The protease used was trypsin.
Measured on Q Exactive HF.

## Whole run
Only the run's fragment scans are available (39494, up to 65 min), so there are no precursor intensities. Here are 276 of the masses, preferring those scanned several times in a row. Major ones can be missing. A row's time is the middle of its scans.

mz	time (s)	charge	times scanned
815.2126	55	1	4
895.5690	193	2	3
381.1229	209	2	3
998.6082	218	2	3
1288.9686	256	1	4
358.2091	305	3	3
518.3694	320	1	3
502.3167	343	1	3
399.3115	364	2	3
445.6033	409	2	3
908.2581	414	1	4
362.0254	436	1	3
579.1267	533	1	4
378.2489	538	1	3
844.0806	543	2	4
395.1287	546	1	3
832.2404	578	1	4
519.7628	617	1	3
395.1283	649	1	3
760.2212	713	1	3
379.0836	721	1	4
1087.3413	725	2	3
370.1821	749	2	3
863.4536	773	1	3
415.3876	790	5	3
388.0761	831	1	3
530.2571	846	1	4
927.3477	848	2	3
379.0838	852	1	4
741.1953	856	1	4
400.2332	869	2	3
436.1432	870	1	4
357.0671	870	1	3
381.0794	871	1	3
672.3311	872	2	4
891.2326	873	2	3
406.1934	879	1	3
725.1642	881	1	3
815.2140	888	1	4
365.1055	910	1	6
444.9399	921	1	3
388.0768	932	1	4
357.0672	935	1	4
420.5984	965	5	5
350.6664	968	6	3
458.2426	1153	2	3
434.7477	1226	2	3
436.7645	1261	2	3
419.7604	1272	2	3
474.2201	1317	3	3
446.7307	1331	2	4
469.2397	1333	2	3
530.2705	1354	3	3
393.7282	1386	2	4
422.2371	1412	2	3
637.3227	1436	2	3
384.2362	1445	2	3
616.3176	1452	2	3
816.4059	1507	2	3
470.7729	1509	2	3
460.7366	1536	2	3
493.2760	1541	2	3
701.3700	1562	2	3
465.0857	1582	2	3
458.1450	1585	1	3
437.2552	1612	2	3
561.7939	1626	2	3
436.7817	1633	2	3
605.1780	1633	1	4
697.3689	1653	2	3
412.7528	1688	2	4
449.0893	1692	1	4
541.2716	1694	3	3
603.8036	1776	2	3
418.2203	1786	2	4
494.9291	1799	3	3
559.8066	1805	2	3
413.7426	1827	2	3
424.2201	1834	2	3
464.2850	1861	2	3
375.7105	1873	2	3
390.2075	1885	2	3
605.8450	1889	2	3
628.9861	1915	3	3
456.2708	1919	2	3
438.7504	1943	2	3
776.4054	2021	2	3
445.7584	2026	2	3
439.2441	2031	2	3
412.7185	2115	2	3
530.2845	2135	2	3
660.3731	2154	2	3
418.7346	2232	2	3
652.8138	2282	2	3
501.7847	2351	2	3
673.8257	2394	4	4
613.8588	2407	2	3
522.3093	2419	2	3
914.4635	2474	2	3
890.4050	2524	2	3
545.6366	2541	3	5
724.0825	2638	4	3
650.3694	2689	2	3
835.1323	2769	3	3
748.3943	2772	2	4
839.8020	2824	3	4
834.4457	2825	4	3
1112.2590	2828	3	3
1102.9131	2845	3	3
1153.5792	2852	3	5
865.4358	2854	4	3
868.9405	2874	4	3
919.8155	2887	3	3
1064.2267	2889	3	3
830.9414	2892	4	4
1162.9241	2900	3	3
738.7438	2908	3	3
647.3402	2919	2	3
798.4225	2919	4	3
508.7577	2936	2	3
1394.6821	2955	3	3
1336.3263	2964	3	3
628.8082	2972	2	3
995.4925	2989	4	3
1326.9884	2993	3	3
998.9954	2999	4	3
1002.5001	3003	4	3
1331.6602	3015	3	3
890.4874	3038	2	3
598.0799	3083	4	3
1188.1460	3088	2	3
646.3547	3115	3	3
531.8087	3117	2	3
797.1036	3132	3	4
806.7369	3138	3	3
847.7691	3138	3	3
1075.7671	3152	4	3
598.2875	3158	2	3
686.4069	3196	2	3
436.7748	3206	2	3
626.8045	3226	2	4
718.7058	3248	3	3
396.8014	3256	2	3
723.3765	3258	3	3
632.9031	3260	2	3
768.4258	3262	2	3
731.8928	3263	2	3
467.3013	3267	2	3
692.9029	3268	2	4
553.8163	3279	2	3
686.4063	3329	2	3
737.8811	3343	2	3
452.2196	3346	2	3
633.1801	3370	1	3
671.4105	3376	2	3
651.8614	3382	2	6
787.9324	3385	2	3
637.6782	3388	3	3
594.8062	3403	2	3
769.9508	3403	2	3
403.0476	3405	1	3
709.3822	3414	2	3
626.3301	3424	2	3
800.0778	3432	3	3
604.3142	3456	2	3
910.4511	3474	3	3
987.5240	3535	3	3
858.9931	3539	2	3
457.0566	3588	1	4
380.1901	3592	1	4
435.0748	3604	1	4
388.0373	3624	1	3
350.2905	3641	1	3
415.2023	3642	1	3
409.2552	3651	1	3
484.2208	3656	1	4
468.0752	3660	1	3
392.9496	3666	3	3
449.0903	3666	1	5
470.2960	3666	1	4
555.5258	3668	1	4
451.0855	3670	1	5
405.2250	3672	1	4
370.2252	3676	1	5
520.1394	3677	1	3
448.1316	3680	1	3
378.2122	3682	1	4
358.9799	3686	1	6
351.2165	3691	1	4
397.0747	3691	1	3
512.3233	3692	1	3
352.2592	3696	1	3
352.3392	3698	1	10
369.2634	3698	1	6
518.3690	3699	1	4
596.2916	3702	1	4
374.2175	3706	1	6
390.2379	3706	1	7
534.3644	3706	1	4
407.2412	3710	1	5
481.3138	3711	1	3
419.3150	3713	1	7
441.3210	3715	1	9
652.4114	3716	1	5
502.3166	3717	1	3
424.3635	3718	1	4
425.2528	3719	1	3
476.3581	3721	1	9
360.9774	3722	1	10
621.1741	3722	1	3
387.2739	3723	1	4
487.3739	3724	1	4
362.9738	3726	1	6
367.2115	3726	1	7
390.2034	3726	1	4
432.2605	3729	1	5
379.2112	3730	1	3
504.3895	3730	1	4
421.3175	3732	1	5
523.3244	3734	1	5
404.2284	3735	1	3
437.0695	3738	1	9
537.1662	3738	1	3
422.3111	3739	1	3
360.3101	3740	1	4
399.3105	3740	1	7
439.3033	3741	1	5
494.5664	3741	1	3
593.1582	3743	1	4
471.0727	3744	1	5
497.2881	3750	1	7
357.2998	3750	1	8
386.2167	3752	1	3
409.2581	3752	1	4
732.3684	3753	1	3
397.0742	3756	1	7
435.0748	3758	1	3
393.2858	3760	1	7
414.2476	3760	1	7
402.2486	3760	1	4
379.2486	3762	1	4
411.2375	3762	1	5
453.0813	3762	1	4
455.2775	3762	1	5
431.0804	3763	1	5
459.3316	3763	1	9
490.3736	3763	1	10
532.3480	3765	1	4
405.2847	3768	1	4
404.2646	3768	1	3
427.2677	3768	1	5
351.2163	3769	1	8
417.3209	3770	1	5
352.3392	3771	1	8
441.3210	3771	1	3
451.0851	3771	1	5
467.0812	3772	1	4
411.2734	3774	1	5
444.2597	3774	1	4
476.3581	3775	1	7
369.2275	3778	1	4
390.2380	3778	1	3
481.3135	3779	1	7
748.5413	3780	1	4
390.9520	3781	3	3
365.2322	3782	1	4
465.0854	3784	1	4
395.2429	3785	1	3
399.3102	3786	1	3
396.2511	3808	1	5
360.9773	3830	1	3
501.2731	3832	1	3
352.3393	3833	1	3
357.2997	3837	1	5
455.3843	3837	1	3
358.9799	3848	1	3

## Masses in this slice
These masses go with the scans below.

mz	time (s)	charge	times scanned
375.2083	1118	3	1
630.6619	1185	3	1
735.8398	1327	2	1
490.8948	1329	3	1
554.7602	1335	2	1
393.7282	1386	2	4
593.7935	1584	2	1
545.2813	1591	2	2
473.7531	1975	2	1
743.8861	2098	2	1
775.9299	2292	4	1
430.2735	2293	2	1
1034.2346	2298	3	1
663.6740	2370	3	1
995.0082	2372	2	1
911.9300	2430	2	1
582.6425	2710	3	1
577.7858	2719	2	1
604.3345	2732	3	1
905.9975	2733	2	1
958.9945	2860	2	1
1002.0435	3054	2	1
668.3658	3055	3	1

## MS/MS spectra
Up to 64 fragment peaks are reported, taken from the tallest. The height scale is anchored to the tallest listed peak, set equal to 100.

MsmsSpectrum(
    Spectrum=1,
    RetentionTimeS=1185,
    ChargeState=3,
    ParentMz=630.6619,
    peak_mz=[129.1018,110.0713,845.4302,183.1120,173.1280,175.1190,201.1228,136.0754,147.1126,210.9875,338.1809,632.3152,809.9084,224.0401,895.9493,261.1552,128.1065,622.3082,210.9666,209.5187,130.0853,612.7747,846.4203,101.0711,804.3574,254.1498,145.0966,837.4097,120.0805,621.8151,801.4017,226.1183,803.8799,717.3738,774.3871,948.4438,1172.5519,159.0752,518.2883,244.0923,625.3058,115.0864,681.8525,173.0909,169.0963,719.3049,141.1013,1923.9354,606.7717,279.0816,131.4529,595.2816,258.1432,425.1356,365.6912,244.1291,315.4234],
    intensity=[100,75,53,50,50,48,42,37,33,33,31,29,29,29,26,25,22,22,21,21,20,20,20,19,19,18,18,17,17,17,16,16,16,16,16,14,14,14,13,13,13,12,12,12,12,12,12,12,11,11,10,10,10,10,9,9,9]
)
Identified fragments:
- y1, 147.1126
- y2, 261.1552
- y4, 518.2883
- y11²⁺, 681.8525
- y12²⁺, 717.3738
- y13²⁺, 774.3871
- y14²⁺, 809.9084
- y15²⁺, 845.4302
- y16²⁺, 895.9493
- b2, 201.1228
- y1-H2O, 129.1018
- y1-NH3, 130.0853
- y2-NH3, 244.1291
- y14-NH3²⁺, 801.4017
- b2-H2O, 183.1120
- b3-H2O, 254.1498
- a2, 173.1280
- immonium Y, 136.0754
Top candidate: VTAANAEARPIYDKENK [99%]

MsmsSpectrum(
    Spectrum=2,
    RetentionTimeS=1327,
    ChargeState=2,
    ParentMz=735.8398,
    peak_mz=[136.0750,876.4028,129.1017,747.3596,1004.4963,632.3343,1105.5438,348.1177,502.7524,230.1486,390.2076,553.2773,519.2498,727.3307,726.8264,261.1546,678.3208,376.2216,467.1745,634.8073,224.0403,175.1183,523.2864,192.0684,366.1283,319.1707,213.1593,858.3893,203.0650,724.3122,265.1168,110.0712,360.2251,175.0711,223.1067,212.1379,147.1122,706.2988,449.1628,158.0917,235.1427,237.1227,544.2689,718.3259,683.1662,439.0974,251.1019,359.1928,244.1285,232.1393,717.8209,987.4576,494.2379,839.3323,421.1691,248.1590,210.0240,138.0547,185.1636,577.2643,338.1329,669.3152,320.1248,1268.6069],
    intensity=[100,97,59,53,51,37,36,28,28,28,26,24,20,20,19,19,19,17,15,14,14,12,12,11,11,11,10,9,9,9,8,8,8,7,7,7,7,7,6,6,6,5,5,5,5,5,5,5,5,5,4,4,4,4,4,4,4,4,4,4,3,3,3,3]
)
Identified fragments:
- y1, 175.1183
- y2, 232.1393
- y3, 319.1707
- y4, 390.2076
- y5, 519.2498
- y6, 632.3343
- y7, 747.3596
- y8, 876.4028
- y9, 1004.4963
- y9²⁺, 502.7524
- y10, 1105.5438
- y10²⁺, 553.2773
- y11, 1268.6069
- y11²⁺, 634.8073
- y12²⁺, 678.3208
- b2, 203.0650
- b3, 366.1283
- b4, 467.1745
- b6, 724.3122
- b7, 839.3323
- y1-NH3, 158.0917
- y8-H2O, 858.3893
- y9-NH3²⁺, 494.2379
- y10-H2O²⁺, 544.2689
- y12-H2O²⁺, 669.3152
- b3-H2O, 348.1177
- b4-H2O, 449.1628
- b5-H2O, 577.2643
- b6-H2O, 706.2988
- a2, 175.0711
- a3, 338.1329
- prec-H2O²⁺, 726.8264
- internal TK-H2O, 212.1379
- internal SY-CO, 223.1067
- internal TK, 230.1486
- internal YT-CO, 237.1227
- internal SY, 251.1019
- internal YT, 265.1168
- internal TKE, 359.1928
- immonium Y, 136.0750
- prec-H2O²⁺+i, 727.3307
Top candidate: DSYTKEDLEASGR [99%]

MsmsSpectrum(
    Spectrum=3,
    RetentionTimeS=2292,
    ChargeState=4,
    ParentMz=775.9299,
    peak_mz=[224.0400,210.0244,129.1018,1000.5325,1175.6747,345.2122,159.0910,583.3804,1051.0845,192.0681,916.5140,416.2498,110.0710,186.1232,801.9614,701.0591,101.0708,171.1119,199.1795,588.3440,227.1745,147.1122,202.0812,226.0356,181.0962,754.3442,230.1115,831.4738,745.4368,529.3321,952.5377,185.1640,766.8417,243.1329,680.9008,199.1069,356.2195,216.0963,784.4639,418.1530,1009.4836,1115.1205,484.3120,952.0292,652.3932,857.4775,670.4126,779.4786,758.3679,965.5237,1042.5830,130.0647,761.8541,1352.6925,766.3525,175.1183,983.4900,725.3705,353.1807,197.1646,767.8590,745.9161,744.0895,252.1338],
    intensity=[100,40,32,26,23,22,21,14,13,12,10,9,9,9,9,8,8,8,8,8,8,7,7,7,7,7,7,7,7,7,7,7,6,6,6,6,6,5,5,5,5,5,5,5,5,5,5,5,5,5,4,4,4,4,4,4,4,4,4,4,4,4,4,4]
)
Identified fragments:
- y1, 147.1122
- y3, 345.2122
- y4, 416.2498
- y5, 529.3321
- y7, 779.4786
- y11, 1175.6747
- y11²⁺, 588.3440
- y12²⁺, 652.3932
- y13²⁺, 680.9008
- y15²⁺, 801.9614
- y17²⁺, 916.5140
- y18²⁺, 952.0292
- y20²⁺, 1051.0845
- y20³⁺, 701.0591
- b4, 484.3120
- b5, 583.3804
- b6, 670.4126
- b7, 784.4639
- b9, 1000.5325
- y1-H2O, 129.1018
- y16-NH3²⁺, 857.4775
- y20-NH3²⁺, 1042.5830
- b9-NH3, 983.4900
- b13-H2O, 1352.6925
- internal ILE, 356.2195
- internal SNTD, 418.1530
- immonium Q, 101.0708
- immonium H, 110.0710
- y18²⁺+i, 952.5377
Top candidate: KILEVSNTDPTATQLEGKPLADHLLAPTK [99%]

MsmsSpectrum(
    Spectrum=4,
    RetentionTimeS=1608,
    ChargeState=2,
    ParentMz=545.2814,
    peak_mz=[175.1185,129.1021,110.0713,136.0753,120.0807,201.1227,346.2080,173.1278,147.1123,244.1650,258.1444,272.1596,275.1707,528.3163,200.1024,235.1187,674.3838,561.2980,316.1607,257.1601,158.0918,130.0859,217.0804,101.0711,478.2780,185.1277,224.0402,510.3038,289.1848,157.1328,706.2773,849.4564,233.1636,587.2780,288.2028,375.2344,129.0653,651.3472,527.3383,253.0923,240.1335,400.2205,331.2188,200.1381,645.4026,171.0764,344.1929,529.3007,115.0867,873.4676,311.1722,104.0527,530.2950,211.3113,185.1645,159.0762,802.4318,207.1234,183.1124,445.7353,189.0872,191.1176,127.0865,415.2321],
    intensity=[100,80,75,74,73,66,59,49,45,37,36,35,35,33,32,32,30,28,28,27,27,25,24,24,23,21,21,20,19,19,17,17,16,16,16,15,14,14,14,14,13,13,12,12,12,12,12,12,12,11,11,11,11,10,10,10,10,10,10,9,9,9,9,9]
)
Identified fragments:
- y1, 175.1185
- y3, 375.2344
- y5, 561.2980
- y6, 674.3838
- y7, 802.4318
- y8, 873.4676
- b2, 217.0804
- y1-NH3, 158.0918
- a2, 189.0872
- immonium Q, 101.0711
Top candidate: TDAQIADISR [99%]

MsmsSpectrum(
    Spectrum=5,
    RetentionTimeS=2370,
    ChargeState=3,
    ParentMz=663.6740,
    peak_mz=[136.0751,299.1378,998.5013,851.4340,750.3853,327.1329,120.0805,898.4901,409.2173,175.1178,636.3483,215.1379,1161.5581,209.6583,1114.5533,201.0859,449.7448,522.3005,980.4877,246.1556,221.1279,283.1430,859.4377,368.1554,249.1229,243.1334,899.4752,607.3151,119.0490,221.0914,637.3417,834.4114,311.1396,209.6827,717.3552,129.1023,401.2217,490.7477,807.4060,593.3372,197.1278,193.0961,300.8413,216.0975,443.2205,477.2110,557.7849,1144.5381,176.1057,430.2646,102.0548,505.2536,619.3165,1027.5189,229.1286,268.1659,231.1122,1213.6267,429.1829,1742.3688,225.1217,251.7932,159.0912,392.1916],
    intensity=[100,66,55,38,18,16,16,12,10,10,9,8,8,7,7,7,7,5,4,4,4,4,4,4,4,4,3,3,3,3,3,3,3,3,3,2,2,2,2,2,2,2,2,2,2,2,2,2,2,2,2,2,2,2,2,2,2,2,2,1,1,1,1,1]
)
Identified fragments:
- y1, 175.1178
- y3, 409.2173
- y4, 522.3005
- y5, 593.3372
- y7²⁺, 401.2217
- y8, 898.4901
- y8²⁺, 449.7448
- y9, 1027.5189
- y10, 1114.5533
- y10²⁺, 557.7849
- y11, 1213.6267
- y11²⁺, 607.3151
- y13²⁺, 717.3552
- b2, 243.1334
- b4, 443.2205
- y3-NH3, 392.1916
- y9-H2O²⁺, 505.2536
- b2-H2O, 225.1217
- a1, 102.0548
- a2, 215.1379
- immonium Y, 136.0751
Top candidate: ELAELGYVSEPHAAIAYR [95%]
Likely co-fragmented peptide: YYFTNNLYAR [z=2] - y2 246.1556, b2 327.1329, y6 750.3853, y7 851.4340, y8 998.5013, y9 1161.5581

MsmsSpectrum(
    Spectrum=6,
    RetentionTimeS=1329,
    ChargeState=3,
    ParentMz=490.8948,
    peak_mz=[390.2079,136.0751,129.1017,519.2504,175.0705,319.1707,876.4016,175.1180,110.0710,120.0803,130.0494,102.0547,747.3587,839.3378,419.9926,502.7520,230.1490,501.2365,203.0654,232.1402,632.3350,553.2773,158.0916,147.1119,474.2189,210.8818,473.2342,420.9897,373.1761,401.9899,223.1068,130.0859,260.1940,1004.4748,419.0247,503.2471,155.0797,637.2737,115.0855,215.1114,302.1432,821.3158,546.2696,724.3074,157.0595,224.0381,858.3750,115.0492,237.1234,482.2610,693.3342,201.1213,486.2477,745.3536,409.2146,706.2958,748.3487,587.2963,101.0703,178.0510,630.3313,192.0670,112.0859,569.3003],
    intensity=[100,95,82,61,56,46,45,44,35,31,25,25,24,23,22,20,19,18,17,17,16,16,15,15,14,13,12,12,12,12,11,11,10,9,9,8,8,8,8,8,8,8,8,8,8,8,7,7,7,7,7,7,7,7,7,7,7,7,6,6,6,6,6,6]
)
The same neutral mass as scan 2, at another charge and at about the same time. Shared peaks include scan 2's y3, y4, y5, y6, y7, y8, y9²⁺ and y10²⁺.
Identified fragments:
- y1, 175.1180
- y2, 232.1402
- y3, 319.1707
- y4, 390.2079
- y5, 519.2504
- y6, 632.3350
- y7, 747.3587
- y8, 876.4016
- y9²⁺, 502.7520
- y10²⁺, 553.2773
- b2, 203.0654
- b6, 724.3074
- b7, 839.3378
- y1-NH3, 158.0916
- y2-NH3, 215.1114
- y3-NH3, 302.1432
- y5-H2O, 501.2365
- b6-H2O, 706.2958
- a2, 175.0705
- internal TK, 230.1490
- internal TKED, 474.2189
- immonium E, 102.0547
- immonium R-NH3, 112.0859
- immonium Y, 136.0751
Top candidate: DSYTKEDLEASGR [99%]

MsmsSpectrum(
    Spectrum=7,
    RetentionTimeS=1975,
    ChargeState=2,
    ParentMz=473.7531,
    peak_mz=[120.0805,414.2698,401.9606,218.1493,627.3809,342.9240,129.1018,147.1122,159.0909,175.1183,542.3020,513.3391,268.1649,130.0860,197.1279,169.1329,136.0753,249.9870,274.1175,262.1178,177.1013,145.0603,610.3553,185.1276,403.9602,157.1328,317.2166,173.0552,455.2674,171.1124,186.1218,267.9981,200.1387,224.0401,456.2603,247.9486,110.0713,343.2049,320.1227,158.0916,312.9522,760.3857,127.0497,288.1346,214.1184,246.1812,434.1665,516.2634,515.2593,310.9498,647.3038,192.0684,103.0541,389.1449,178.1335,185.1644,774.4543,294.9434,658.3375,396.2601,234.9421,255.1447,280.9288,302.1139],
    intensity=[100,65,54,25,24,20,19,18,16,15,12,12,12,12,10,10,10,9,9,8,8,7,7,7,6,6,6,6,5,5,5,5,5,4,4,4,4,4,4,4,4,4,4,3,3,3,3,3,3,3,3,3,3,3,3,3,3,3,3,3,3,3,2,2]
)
Identified fragments:
- y1, 147.1122
- y2, 218.1493
- y3, 317.2166
- y4, 414.2698
- y5, 513.3391
- y6, 627.3809
- y7, 774.4543
- b2, 173.0552
- b3, 320.1227
- b4, 434.1665
- y1-H2O, 129.1018
- y1-NH3, 130.0860
- y2-H2O, 200.1387
- y4-H2O, 396.2601
- y6-NH3, 610.3553
- b3-H2O, 302.1139
- a2, 145.0603
- internal VP-CO, 169.1329
- internal VA, 171.1124
- internal NV-CO, 186.1218
- internal VP, 197.1279
- internal NV, 214.1184
- internal FN, 262.1178
- internal PVA, 268.1649
- immonium F, 120.0805
Top candidate: DGFNVPVAK [99%]

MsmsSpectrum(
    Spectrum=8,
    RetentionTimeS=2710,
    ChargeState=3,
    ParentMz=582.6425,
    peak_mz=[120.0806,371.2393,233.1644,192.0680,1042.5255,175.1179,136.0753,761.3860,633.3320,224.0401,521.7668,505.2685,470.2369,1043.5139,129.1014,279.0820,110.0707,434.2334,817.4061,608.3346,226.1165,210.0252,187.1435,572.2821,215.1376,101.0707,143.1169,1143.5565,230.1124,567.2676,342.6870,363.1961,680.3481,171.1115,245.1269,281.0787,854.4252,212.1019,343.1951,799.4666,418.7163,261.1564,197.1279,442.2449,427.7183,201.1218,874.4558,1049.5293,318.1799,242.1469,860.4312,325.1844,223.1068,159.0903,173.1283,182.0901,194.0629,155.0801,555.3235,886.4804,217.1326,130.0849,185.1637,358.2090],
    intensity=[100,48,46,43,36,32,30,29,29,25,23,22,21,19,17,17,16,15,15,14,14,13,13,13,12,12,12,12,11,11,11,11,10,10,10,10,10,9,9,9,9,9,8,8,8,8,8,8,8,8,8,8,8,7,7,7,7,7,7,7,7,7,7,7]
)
Identified fragments:
- y1, 175.1179
- y4, 567.2676
- y5, 680.3481
- y6, 817.4061
- y8, 1042.5255
- y8²⁺, 521.7668
- y9, 1143.5565
- y9²⁺, 572.2821
- b2, 261.1564
- b3, 318.1799
- b10-NH3, 1049.5293
- a2, 233.1644
- internal GAT-H2O, 212.1019
- internal GAT, 230.1124
- internal LGA, 242.1469
- internal LGAT, 343.1951
- immonium Q, 101.0707
- immonium H, 110.0707
- immonium F, 120.0806
Top candidate: FLGATITPQHLMFNR [95%]
Likely co-fragmented peptide: PGAPFITSTLQQAASTR [z=3] - b2 155.0801, b3 226.1165, y3 363.1961, y4 434.2334, b5 470.2369, y5 505.2685, y7 761.3860

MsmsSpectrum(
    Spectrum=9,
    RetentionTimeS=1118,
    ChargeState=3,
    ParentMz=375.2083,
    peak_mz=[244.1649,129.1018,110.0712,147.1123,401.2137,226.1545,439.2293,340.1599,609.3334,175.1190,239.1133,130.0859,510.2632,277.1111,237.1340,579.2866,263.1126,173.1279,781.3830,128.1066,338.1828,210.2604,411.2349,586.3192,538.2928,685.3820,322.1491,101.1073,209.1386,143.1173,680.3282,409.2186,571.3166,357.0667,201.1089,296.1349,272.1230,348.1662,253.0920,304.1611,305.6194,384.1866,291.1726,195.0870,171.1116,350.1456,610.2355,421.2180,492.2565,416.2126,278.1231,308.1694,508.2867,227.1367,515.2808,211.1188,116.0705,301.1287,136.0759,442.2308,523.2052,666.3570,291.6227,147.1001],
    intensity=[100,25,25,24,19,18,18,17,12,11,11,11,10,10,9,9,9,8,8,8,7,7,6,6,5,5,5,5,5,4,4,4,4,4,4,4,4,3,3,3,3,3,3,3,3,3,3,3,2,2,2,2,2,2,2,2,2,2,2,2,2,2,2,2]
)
Identified fragments:
- y1, 147.1123
- y2, 244.1649
- y4, 416.2126
- y5, 515.2808
- y6, 586.3192
- y7, 685.3820
- b4, 439.2293
- b5, 538.2928
- b6, 609.3334
- y1-H2O, 129.1018
- y1-NH3, 130.0859
- y2-H2O, 226.1545
- y2-NH3, 227.1367
- b4-H2O, 421.2180
- a2, 173.1279
- a4, 411.2349
- internal VA-CO, 143.1173
- internal VA, 171.1116
- internal HV-CO, 209.1386
- internal TH-CO, 211.1188
- internal HV, 237.1340
- internal TH, 239.1133
- internal VGD, 272.1230
- internal HVA, 308.1694
- internal TTH-H2O, 322.1491
- internal THV, 338.1828
- internal TTH, 340.1599
- internal THVA, 409.2186
- immonium K, 101.1073
- immonium H, 110.0712
Top candidate: VTTHVAVGDPK [99%]

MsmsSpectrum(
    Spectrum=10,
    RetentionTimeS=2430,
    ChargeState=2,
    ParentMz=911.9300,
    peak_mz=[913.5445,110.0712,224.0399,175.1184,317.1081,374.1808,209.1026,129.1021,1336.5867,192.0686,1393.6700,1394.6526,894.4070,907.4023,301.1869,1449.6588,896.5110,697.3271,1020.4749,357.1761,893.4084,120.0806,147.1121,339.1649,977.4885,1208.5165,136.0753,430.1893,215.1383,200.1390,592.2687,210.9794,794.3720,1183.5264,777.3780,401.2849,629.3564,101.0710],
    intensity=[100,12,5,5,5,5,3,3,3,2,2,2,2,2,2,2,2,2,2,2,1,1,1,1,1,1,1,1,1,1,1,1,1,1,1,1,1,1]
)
Identified fragments:
- y3, 374.1808
- y10, 1183.5264
- y10²⁺, 592.2687
- y12, 1393.6700
- y12²⁺, 697.3271
- b3, 317.1081
- b4, 430.1893
- b7, 777.3780
- b9, 1020.4749
- b11, 1208.5165
- b12, 1336.5867
- b13, 1449.6588
- immonium Q, 101.0710
- immonium H, 110.0712
- immonium F, 120.0806
Top candidate: SDNLPLHENGMQIHAF [99%]

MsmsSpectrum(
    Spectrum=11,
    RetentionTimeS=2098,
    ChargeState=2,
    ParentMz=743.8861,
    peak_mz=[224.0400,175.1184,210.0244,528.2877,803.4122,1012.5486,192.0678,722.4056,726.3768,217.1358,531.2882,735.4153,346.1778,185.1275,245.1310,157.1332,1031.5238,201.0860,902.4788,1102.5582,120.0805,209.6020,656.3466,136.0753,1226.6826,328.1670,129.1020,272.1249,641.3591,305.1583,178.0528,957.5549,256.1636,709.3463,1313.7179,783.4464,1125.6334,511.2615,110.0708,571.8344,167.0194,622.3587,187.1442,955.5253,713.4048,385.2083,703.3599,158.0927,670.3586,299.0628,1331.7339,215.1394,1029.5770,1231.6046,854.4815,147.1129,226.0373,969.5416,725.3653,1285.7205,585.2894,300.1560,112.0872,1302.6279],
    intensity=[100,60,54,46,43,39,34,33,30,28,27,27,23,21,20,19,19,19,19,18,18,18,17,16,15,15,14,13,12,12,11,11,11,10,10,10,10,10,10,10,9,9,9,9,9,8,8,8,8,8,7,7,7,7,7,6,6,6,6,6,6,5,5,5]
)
Identified fragments:
- y1, 175.1184
- y4, 528.2877
- y5, 656.3466
- y6, 803.4122
- y7, 902.4788
- y8, 1031.5238
- y9, 1102.5582
- y10, 1231.6046
- y11, 1302.6279
- b2, 185.1275
- b3, 256.1636
- b4, 385.2083
- b6, 585.2894
- y1-NH3, 158.0927
- y4-NH3, 511.2615
- a2, 157.1332
- internal AEA, 272.1249
- internal AEV, 300.1560
- immonium R-NH3, 112.0872
- immonium F, 120.0805
Top candidate: ALAEAEVFQPQQR [99%]

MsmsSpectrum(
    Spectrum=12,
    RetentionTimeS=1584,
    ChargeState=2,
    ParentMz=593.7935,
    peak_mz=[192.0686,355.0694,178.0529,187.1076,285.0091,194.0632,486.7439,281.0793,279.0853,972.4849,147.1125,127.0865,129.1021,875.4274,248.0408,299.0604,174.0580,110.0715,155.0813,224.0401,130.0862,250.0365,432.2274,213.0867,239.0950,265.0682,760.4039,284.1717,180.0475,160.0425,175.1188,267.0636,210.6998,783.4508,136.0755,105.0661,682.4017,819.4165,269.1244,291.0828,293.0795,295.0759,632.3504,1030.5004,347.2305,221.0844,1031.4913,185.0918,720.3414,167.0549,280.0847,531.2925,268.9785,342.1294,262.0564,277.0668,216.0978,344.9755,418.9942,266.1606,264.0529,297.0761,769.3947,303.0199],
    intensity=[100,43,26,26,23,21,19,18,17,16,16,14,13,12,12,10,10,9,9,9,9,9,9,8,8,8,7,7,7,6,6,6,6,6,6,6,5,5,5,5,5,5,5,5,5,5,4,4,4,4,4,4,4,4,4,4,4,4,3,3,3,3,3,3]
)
Identified fragments:
- y1, 147.1125
- y2, 284.1717
- y6, 760.4039
- y7, 875.4274
- y8, 972.4849
- y8²⁺, 486.7439
- y1-H2O, 129.1021
- y1-NH3, 130.0862
- y2-H2O, 266.1606
- a2, 187.1076
- immonium H, 110.0715
- immonium Y, 136.0755
Top candidate: DVPDEYALHK [99%]

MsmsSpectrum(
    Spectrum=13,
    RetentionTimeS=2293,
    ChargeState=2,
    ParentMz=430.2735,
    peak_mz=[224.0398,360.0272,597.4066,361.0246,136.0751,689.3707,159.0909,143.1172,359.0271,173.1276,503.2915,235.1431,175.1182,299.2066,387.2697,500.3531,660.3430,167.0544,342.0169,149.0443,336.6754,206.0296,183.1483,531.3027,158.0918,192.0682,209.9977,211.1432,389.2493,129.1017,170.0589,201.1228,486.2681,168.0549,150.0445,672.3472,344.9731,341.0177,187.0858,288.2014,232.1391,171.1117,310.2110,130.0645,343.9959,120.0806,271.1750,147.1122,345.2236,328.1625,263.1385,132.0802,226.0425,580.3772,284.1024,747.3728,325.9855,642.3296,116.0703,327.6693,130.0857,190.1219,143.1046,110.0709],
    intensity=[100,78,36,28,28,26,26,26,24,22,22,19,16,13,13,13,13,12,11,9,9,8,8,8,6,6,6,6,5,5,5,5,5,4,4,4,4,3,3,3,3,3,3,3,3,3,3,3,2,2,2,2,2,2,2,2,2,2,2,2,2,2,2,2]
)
Identified fragments: no assignments
Top candidate: unknown

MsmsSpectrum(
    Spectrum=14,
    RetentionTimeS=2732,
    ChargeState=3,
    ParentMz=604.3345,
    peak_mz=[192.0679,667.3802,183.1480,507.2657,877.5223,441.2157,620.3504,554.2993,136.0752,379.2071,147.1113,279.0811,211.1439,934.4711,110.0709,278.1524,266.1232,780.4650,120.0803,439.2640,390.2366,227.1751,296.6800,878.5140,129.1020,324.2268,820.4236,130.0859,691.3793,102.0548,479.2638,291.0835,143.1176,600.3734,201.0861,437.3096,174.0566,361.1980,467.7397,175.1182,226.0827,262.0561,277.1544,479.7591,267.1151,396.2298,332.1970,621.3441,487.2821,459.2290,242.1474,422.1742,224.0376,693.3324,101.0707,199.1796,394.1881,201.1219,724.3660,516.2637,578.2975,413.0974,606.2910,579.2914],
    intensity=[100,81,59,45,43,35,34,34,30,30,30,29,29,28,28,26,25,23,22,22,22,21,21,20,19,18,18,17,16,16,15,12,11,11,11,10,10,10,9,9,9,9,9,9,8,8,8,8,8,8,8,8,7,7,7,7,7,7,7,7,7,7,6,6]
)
Identified fragments:
- y1, 147.1113
- y2, 278.1524
- y3, 441.2157
- y4, 554.2993
- y5, 667.3802
- y6, 780.4650
- y7, 877.5223
- y7²⁺, 439.2640
- b2, 242.1474
- b3, 379.2071
- b4, 507.2657
- b5, 620.3504
- b6, 691.3793
- b7, 820.4236
- b8, 934.4711
- b8²⁺, 467.7397
- b9²⁺, 516.2637
- y1-H2O, 129.1020
- y1-NH3, 130.0859
- b3-H2O, 361.1980
- b8-NH3²⁺, 459.2290
- internal PI-CO, 183.1480
- internal IL-CO, 199.1796
- internal AE, 201.0861
- internal PI, 211.1439
- internal IL, 227.1751
- internal QH, 266.1232
- internal LY, 277.1544
- internal PIL, 324.2268
- internal LLY, 390.2366
- internal PILL, 437.3096
- internal PILLY, 600.3734
- immonium Q, 101.0707
- immonium E, 102.0548
- immonium H, 110.0709
- immonium Y, 136.0752
Top candidate: IQHQIAENPILLYMK [99%]

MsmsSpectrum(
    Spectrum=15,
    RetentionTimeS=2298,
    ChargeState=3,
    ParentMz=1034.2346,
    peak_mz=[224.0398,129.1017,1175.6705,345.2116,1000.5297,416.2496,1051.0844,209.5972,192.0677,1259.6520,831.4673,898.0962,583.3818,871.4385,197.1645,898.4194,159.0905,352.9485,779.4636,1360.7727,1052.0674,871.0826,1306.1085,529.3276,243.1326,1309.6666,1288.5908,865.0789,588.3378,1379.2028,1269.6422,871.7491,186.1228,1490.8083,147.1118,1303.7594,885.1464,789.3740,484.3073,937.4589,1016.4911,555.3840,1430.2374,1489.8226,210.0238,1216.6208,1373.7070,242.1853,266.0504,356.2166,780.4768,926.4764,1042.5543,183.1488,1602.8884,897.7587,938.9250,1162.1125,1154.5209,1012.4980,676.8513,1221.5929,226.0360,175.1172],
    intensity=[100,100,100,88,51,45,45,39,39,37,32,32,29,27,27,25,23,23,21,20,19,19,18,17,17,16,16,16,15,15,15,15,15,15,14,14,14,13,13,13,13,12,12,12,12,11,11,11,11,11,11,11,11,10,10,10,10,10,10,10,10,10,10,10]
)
Same neutral mass as scan 3, in a different charge state and at about the same time. Recurring here: that scan's y1, y3, y4, y5, y7, y11, y11²⁺ and y20²⁺.
Identified fragments:
- y1, 147.1118
- y3, 345.2116
- y4, 416.2496
- y5, 529.3276
- y7, 779.4636
- y11, 1175.6705
- y11²⁺, 588.3378
- y12, 1303.7594
- y13, 1360.7727
- y14, 1489.8226
- y15, 1602.8884
- y20²⁺, 1051.0844
- y24²⁺, 1259.6520
- y26²⁺, 1373.7070
- y27²⁺, 1430.2374
- b2, 242.1853
- b4, 484.3073
- b5, 583.3818
- b9, 1000.5297
- b12, 1269.6422
- y1-H2O, 129.1017
- y20-NH3²⁺, 1042.5543
- b13-H2O²⁺, 676.8513
- a5, 555.3840
- internal ILE, 356.2166
Top candidate: KILEVSNTDPTATQLEGKPLADHLLAPTK [99%]

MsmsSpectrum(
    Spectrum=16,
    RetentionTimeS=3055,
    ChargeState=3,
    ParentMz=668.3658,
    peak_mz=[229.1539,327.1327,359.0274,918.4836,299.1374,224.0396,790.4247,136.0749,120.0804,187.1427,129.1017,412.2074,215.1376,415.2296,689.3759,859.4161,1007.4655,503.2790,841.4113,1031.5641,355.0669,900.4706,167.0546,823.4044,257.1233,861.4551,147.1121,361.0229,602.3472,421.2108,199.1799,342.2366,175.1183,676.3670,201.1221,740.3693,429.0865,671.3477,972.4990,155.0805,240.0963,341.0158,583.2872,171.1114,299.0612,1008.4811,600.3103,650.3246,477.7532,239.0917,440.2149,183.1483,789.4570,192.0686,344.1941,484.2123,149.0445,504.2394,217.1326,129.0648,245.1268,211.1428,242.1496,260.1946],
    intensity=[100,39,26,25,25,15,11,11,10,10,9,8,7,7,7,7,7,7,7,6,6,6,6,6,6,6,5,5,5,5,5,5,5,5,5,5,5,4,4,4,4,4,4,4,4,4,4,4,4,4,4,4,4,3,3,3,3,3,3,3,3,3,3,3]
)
Identified fragments:
- y1, 147.1121
- y2, 260.1946
- y4, 503.2790
- y5, 602.3472
- y6, 689.3759
- y7, 790.4247
- y8, 861.4551
- y9, 918.4836
- y10, 1031.5641
- b2, 257.1233
- b5, 600.3103
- b6, 671.3477
- b8, 859.4161
- b9, 972.4990
- y1-H2O, 129.1017
- y9-H2O, 900.4706
- b2-NH3, 240.0963
- b4-NH3, 484.2123
- b5-NH3, 583.2872
- b7-H2O, 740.3693
- b8-H2O, 841.4113
- internal LGA, 242.1496
- internal PFV, 344.1941
- internal PFVA, 415.2296
- immonium F, 120.0804
Top candidate: QQPFVASTLLGATSVDQLK [99%]

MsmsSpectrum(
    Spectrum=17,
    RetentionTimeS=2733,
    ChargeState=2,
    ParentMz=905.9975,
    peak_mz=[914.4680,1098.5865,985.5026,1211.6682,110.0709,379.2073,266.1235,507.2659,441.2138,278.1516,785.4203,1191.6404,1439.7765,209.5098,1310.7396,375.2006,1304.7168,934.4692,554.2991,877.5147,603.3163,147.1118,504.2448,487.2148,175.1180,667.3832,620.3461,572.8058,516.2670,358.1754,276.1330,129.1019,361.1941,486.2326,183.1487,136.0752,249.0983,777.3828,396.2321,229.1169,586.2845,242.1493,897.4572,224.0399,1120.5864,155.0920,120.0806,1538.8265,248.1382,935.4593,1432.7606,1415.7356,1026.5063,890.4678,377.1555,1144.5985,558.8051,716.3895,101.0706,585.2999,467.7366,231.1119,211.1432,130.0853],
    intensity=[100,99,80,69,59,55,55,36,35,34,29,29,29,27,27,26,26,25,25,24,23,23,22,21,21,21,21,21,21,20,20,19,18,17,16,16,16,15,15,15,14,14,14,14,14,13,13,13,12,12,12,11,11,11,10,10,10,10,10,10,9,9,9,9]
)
The same neutral mass as scan 14, in a different charge state and at about the same time. The peaks in common include that scan's b8²⁺, b9²⁺, y1, y2, y3, y4, y5 and y7.
Identified fragments:
- y1, 147.1118
- y2, 278.1516
- y3, 441.2138
- y4, 554.2991
- y5, 667.3832
- y7, 877.5147
- y9, 1120.5864
- y10, 1191.6404
- y11, 1304.7168
- y12, 1432.7606
- y13²⁺, 785.4203
- b2, 242.1493
- b3, 379.2073
- b4, 507.2659
- b5, 620.3461
- b8, 934.4692
- b8²⁺, 467.7366
- b9²⁺, 516.2670
- b10, 1144.5985
- b10²⁺, 572.8058
- y1-H2O, 129.1019
- y1-NH3, 130.0853
- y12-NH3, 1415.7356
- b3-H2O, 361.1941
- b5-NH3, 603.3163
- internal PI-CO, 183.1487
- internal PI, 211.1432
- internal QH, 266.1235
- immonium Q, 101.0706
- immonium H, 110.0709
- immonium Y, 136.0752
Top candidate: IQHQIAENPILLYMK [99%]

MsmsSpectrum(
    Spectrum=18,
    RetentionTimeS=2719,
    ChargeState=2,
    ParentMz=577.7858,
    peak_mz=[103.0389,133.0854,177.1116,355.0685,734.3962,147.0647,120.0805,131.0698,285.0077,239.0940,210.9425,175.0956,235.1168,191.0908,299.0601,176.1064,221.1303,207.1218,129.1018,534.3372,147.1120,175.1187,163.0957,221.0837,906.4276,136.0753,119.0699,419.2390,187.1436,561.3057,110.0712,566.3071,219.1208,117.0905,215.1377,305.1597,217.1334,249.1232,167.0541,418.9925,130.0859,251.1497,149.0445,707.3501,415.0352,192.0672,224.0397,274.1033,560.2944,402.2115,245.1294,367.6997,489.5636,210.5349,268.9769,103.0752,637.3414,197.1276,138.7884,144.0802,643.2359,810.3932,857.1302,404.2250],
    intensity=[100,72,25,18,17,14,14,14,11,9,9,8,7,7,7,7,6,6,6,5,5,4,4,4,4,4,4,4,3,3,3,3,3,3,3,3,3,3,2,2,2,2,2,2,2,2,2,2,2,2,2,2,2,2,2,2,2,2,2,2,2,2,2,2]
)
Identified fragments:
- y1, 175.1187
- y3, 419.2390
- y4, 566.3071
- y5, 637.3414
- y6, 734.3962
- y6²⁺, 367.6997
- b2, 249.1232
- y2-NH3, 305.1597
- y3-NH3, 402.2115
- a2, 221.1303
- immonium F, 120.0805
Top candidate: FTGDPAFPFR [90%]

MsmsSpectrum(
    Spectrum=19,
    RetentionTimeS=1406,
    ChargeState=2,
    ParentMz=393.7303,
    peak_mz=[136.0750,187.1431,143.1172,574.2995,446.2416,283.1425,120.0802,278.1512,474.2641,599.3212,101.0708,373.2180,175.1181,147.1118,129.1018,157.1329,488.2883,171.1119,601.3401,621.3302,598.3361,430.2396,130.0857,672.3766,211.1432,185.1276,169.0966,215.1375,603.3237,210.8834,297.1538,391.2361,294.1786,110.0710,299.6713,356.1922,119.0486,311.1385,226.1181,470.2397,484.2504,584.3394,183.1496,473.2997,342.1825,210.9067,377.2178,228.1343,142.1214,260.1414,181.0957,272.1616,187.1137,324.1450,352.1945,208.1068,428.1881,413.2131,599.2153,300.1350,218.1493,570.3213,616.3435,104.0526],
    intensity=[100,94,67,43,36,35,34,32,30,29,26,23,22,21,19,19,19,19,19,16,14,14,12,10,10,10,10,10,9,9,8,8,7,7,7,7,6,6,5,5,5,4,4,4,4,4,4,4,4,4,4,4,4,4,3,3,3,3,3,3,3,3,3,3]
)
Identified fragments:
- y1, 147.1118
- y2, 278.1512
- y3, 391.2361
- y4, 488.2883
- y5, 616.3435
- b2, 171.1119
- y1-H2O, 129.1018
- y1-NH3, 130.0857
- y2-H2O, 260.1414
- y5-NH3, 599.3212
- a2, 143.1172
- internal PLM, 342.1825
- internal QPLM, 470.2397
- immonium Q, 101.0708
- immonium M, 104.0526
Top candidate: AVQPLMK [90%]

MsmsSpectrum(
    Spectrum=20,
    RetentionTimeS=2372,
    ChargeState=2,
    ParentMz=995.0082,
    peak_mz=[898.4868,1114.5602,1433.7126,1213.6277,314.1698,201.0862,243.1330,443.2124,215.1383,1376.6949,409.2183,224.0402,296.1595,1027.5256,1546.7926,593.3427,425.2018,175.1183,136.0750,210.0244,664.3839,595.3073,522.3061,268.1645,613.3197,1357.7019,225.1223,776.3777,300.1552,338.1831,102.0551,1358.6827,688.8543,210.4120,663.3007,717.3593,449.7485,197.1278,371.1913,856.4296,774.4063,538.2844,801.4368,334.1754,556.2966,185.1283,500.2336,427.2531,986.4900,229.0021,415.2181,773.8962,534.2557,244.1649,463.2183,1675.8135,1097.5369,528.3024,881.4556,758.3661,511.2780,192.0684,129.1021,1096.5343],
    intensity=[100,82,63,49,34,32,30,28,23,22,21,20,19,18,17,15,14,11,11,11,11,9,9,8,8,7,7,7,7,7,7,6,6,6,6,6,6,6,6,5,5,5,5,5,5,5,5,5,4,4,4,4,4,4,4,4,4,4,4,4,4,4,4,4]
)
Same neutral mass as scan 5, in a different charge state and at about the same time. The peaks in common include that scan's y3, y4, y5, y8, y9, y10, y11 and y13²⁺.
Identified fragments:
- y1, 175.1183
- y2, 338.1831
- y3, 409.2183
- y4, 522.3061
- y5, 593.3427
- y6, 664.3839
- y7, 801.4368
- y8, 898.4868
- y9, 1027.5256
- y10, 1114.5602
- y11, 1213.6277
- y12, 1376.6949
- y12²⁺, 688.8543
- y13, 1433.7126
- y13²⁺, 717.3593
- y14, 1546.7926
- y14²⁺, 773.8962
- y15, 1675.8135
- b2, 243.1330
- b3, 314.1698
- b4, 443.2124
- b5, 556.2966
- b6, 613.3197
- b7, 776.3777
- y8-NH3, 881.4556
- y10-H2O, 1096.5343
- y10-NH3, 1097.5369
- y12-H2O, 1358.6827
- b2-H2O, 225.1223
- b3-H2O, 296.1595
- b4-H2O, 425.2018
- b5-H2O, 538.2844
- b6-H2O, 595.3073
- b7-H2O, 758.3661
- a1, 102.0551
- a2, 215.1383
- a4, 415.2181
- a5, 528.3024
- prec-NH3²⁺, 986.4900
- internal LA, 185.1283
- internal AE, 201.0862
- internal ELG, 300.1552
- internal LGY, 334.1754
- internal AELG, 371.1913
- internal LAEL, 427.2531
- internal ELGY, 463.2183
- immonium Y, 136.0750
Top candidate: ELAELGYVSEPHAAIAYR [99%]

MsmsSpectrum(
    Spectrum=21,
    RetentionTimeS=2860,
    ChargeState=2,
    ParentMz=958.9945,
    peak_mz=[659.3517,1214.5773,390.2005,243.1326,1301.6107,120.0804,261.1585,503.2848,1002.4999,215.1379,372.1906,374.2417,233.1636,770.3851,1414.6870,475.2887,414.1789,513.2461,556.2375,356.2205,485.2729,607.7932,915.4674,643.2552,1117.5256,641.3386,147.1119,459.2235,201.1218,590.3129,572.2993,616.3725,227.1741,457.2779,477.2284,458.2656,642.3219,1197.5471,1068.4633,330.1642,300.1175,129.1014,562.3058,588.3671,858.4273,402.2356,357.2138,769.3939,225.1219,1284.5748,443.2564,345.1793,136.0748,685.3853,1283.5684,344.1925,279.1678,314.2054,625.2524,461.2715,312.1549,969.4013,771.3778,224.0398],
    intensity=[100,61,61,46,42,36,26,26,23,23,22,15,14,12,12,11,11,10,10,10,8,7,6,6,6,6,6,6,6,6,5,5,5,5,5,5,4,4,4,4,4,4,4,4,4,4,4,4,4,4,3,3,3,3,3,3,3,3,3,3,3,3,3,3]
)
Identified fragments:
- y1, 147.1119
- y3, 374.2417
- y6, 659.3517
- y11, 1117.5256
- y12, 1214.5773
- y12²⁺, 607.7932
- y13, 1301.6107
- y14, 1414.6870
- b2, 243.1326
- b3, 390.2005
- b4, 503.2848
- b5, 616.3725
- y1-H2O, 129.1014
- y3-NH3, 357.2138
- y6-NH3, 642.3219
- y7-NH3, 770.3851
- y12-NH3, 1197.5471
- y13-NH3, 1284.5748
- b2-H2O, 225.1219
- b3-H2O, 372.1906
- b4-H2O, 485.2729
- b6-H2O, 685.3853
- a2, 215.1379
- a4, 475.2887
- internal LS, 201.1218
- internal LL, 227.1741
- internal IF-CO, 233.1636
- internal IF, 261.1585
- internal SPD, 300.1175
- internal LLS, 314.2054
- internal QPGM, 414.1789
- internal FLLS, 461.2715
- internal PGMQV, 513.2461
- internal PDSGAQ, 556.2375
- immonium F, 120.0804
Top candidate: EIFLLSPDSGAQPGMQVK [99%]

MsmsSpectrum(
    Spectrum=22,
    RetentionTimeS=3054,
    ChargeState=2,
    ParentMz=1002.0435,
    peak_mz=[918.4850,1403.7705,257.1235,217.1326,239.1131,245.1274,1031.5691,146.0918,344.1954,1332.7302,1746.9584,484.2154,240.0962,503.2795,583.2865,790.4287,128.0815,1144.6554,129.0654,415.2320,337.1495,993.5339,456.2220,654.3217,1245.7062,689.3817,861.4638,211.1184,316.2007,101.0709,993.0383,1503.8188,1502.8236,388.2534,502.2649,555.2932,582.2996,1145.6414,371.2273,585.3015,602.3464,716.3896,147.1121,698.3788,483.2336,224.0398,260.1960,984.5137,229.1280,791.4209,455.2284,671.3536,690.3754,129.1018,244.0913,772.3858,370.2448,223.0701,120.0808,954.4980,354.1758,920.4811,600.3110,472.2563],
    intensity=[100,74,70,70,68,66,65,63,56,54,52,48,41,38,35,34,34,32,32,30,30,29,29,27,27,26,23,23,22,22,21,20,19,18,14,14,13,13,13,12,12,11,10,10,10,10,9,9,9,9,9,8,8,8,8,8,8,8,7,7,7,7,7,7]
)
Same neutral mass as scan 16, at another charge and at about the same time. Recurring here: scan 16's y2, y4, y5, y6, y7, y8, y9 and y10.
Identified fragments:
- y1, 147.1121
- y2, 260.1960
- y3, 388.2534
- y4, 503.2795
- y5, 602.3464
- y6, 689.3817
- y7, 790.4287
- y8, 861.4638
- y9, 918.4850
- y10, 1031.5691
- y11, 1144.6554
- y12, 1245.7062
- y13, 1332.7302
- y14, 1403.7705
- y15, 1502.8236
- y17, 1746.9584
- b2, 257.1235
- b3, 354.1758
- b5, 600.3110
- b6, 671.3536
- y1-H2O, 129.1018
- y3-H2O, 370.2448
- y3-NH3, 371.2273
- b2-H2O, 239.1131
- b2-NH3, 240.0962
- b3-NH3, 337.1495
- b4-H2O, 483.2336
- b4-NH3, 484.2154
- b5-H2O, 582.2996
- b5-NH3, 583.2865
- b6-NH3, 654.3217
- b9-H2O, 954.4980
- a1, 101.0709
- a2, 229.1280
- prec-H2O²⁺, 993.0383
- prec-NH3²⁺, 993.5339
- internal GA, 129.0654
- internal PF-CO, 217.1326
- internal DQ, 244.0913
- internal PF, 245.1274
- internal PFV, 344.1954
- internal PFVA, 415.2320
- internal QPFV, 472.2563
- internal PFVAS, 502.2649
- immonium F, 120.0808
- y15+i, 1503.8188
Top candidate: QQPFVASTLLGATSVDQLK [99%]

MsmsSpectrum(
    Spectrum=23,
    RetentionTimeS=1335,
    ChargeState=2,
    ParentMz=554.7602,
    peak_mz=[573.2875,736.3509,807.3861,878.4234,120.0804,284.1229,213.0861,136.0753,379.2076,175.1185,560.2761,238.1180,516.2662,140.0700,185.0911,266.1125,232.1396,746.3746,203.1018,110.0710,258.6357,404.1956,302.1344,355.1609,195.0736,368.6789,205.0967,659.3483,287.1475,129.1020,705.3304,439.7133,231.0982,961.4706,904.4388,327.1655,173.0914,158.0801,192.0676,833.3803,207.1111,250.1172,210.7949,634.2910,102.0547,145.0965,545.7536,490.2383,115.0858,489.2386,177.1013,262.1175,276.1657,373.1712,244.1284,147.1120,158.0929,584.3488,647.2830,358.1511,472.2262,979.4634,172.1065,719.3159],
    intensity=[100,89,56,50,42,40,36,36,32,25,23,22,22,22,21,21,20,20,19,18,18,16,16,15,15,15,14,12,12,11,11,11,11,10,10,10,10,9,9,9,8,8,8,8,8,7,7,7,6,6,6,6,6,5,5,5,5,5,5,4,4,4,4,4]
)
Identified fragments:
- y1, 175.1185
- y2, 232.1396
- y3, 379.2076
- y4, 516.2662
- y5, 573.2875
- y5²⁺, 287.1475
- y6, 736.3509
- y6²⁺, 368.6789
- y7, 807.3861
- y7²⁺, 404.1956
- y8, 878.4234
- y8²⁺, 439.7133
- y9, 979.4634
- y9²⁺, 490.2383
- b2, 231.0982
- b3, 302.1344
- b4, 373.1712
- y1-NH3, 158.0929
- b2-H2O, 213.0861
- b3-H2O, 284.1229
- b4-H2O, 355.1609
- a1, 102.0547
- a2, 203.1018
- prec-H2O²⁺, 545.7536
- internal TA-CO, 145.0965
- internal TA, 173.0914
- internal FG-CO, 177.1013
- internal FG, 205.0967
- internal TAA, 244.1284
- internal YGH, 358.1511
- immonium H, 110.0710
- immonium F, 120.0804
- immonium Y, 136.0753
Top candidate: ETAAYGHFGR [99%]

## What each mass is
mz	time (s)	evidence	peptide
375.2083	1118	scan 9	VTTHVAVGDPK
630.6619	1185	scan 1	VTAANAEARPIYDKENK
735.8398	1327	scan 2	DSYTKEDLEASGR
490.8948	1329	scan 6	DSYTKEDLEASGR
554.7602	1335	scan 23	ETAAYGHFGR
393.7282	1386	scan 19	AVQPLMK
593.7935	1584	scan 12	DVPDEYALHK
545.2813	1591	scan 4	TDAQIADISR
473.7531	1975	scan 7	DGFNVPVAK
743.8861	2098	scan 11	ALAEAEVFQPQQR
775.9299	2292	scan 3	KILEVSNTDPTATQLEGKPLADHLLAPTK
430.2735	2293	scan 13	no label
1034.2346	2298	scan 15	KILEVSNTDPTATQLEGKPLADHLLAPTK
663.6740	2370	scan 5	ELAELGYVSEPHAAIAYR
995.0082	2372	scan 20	ELAELGYVSEPHAAIAYR
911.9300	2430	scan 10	SDNLPLHENGMQIHAF
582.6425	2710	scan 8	FLGATITPQHLMFNR
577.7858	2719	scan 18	FTGDPAFPFR
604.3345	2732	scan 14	IQHQIAENPILLYMK
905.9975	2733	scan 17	IQHQIAENPILLYMK
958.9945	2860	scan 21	EIFLLSPDSGAQPGMQVK
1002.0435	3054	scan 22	QQPFVASTLLGATSVDQLK
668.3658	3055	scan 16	QQPFVASTLLGATSVDQLK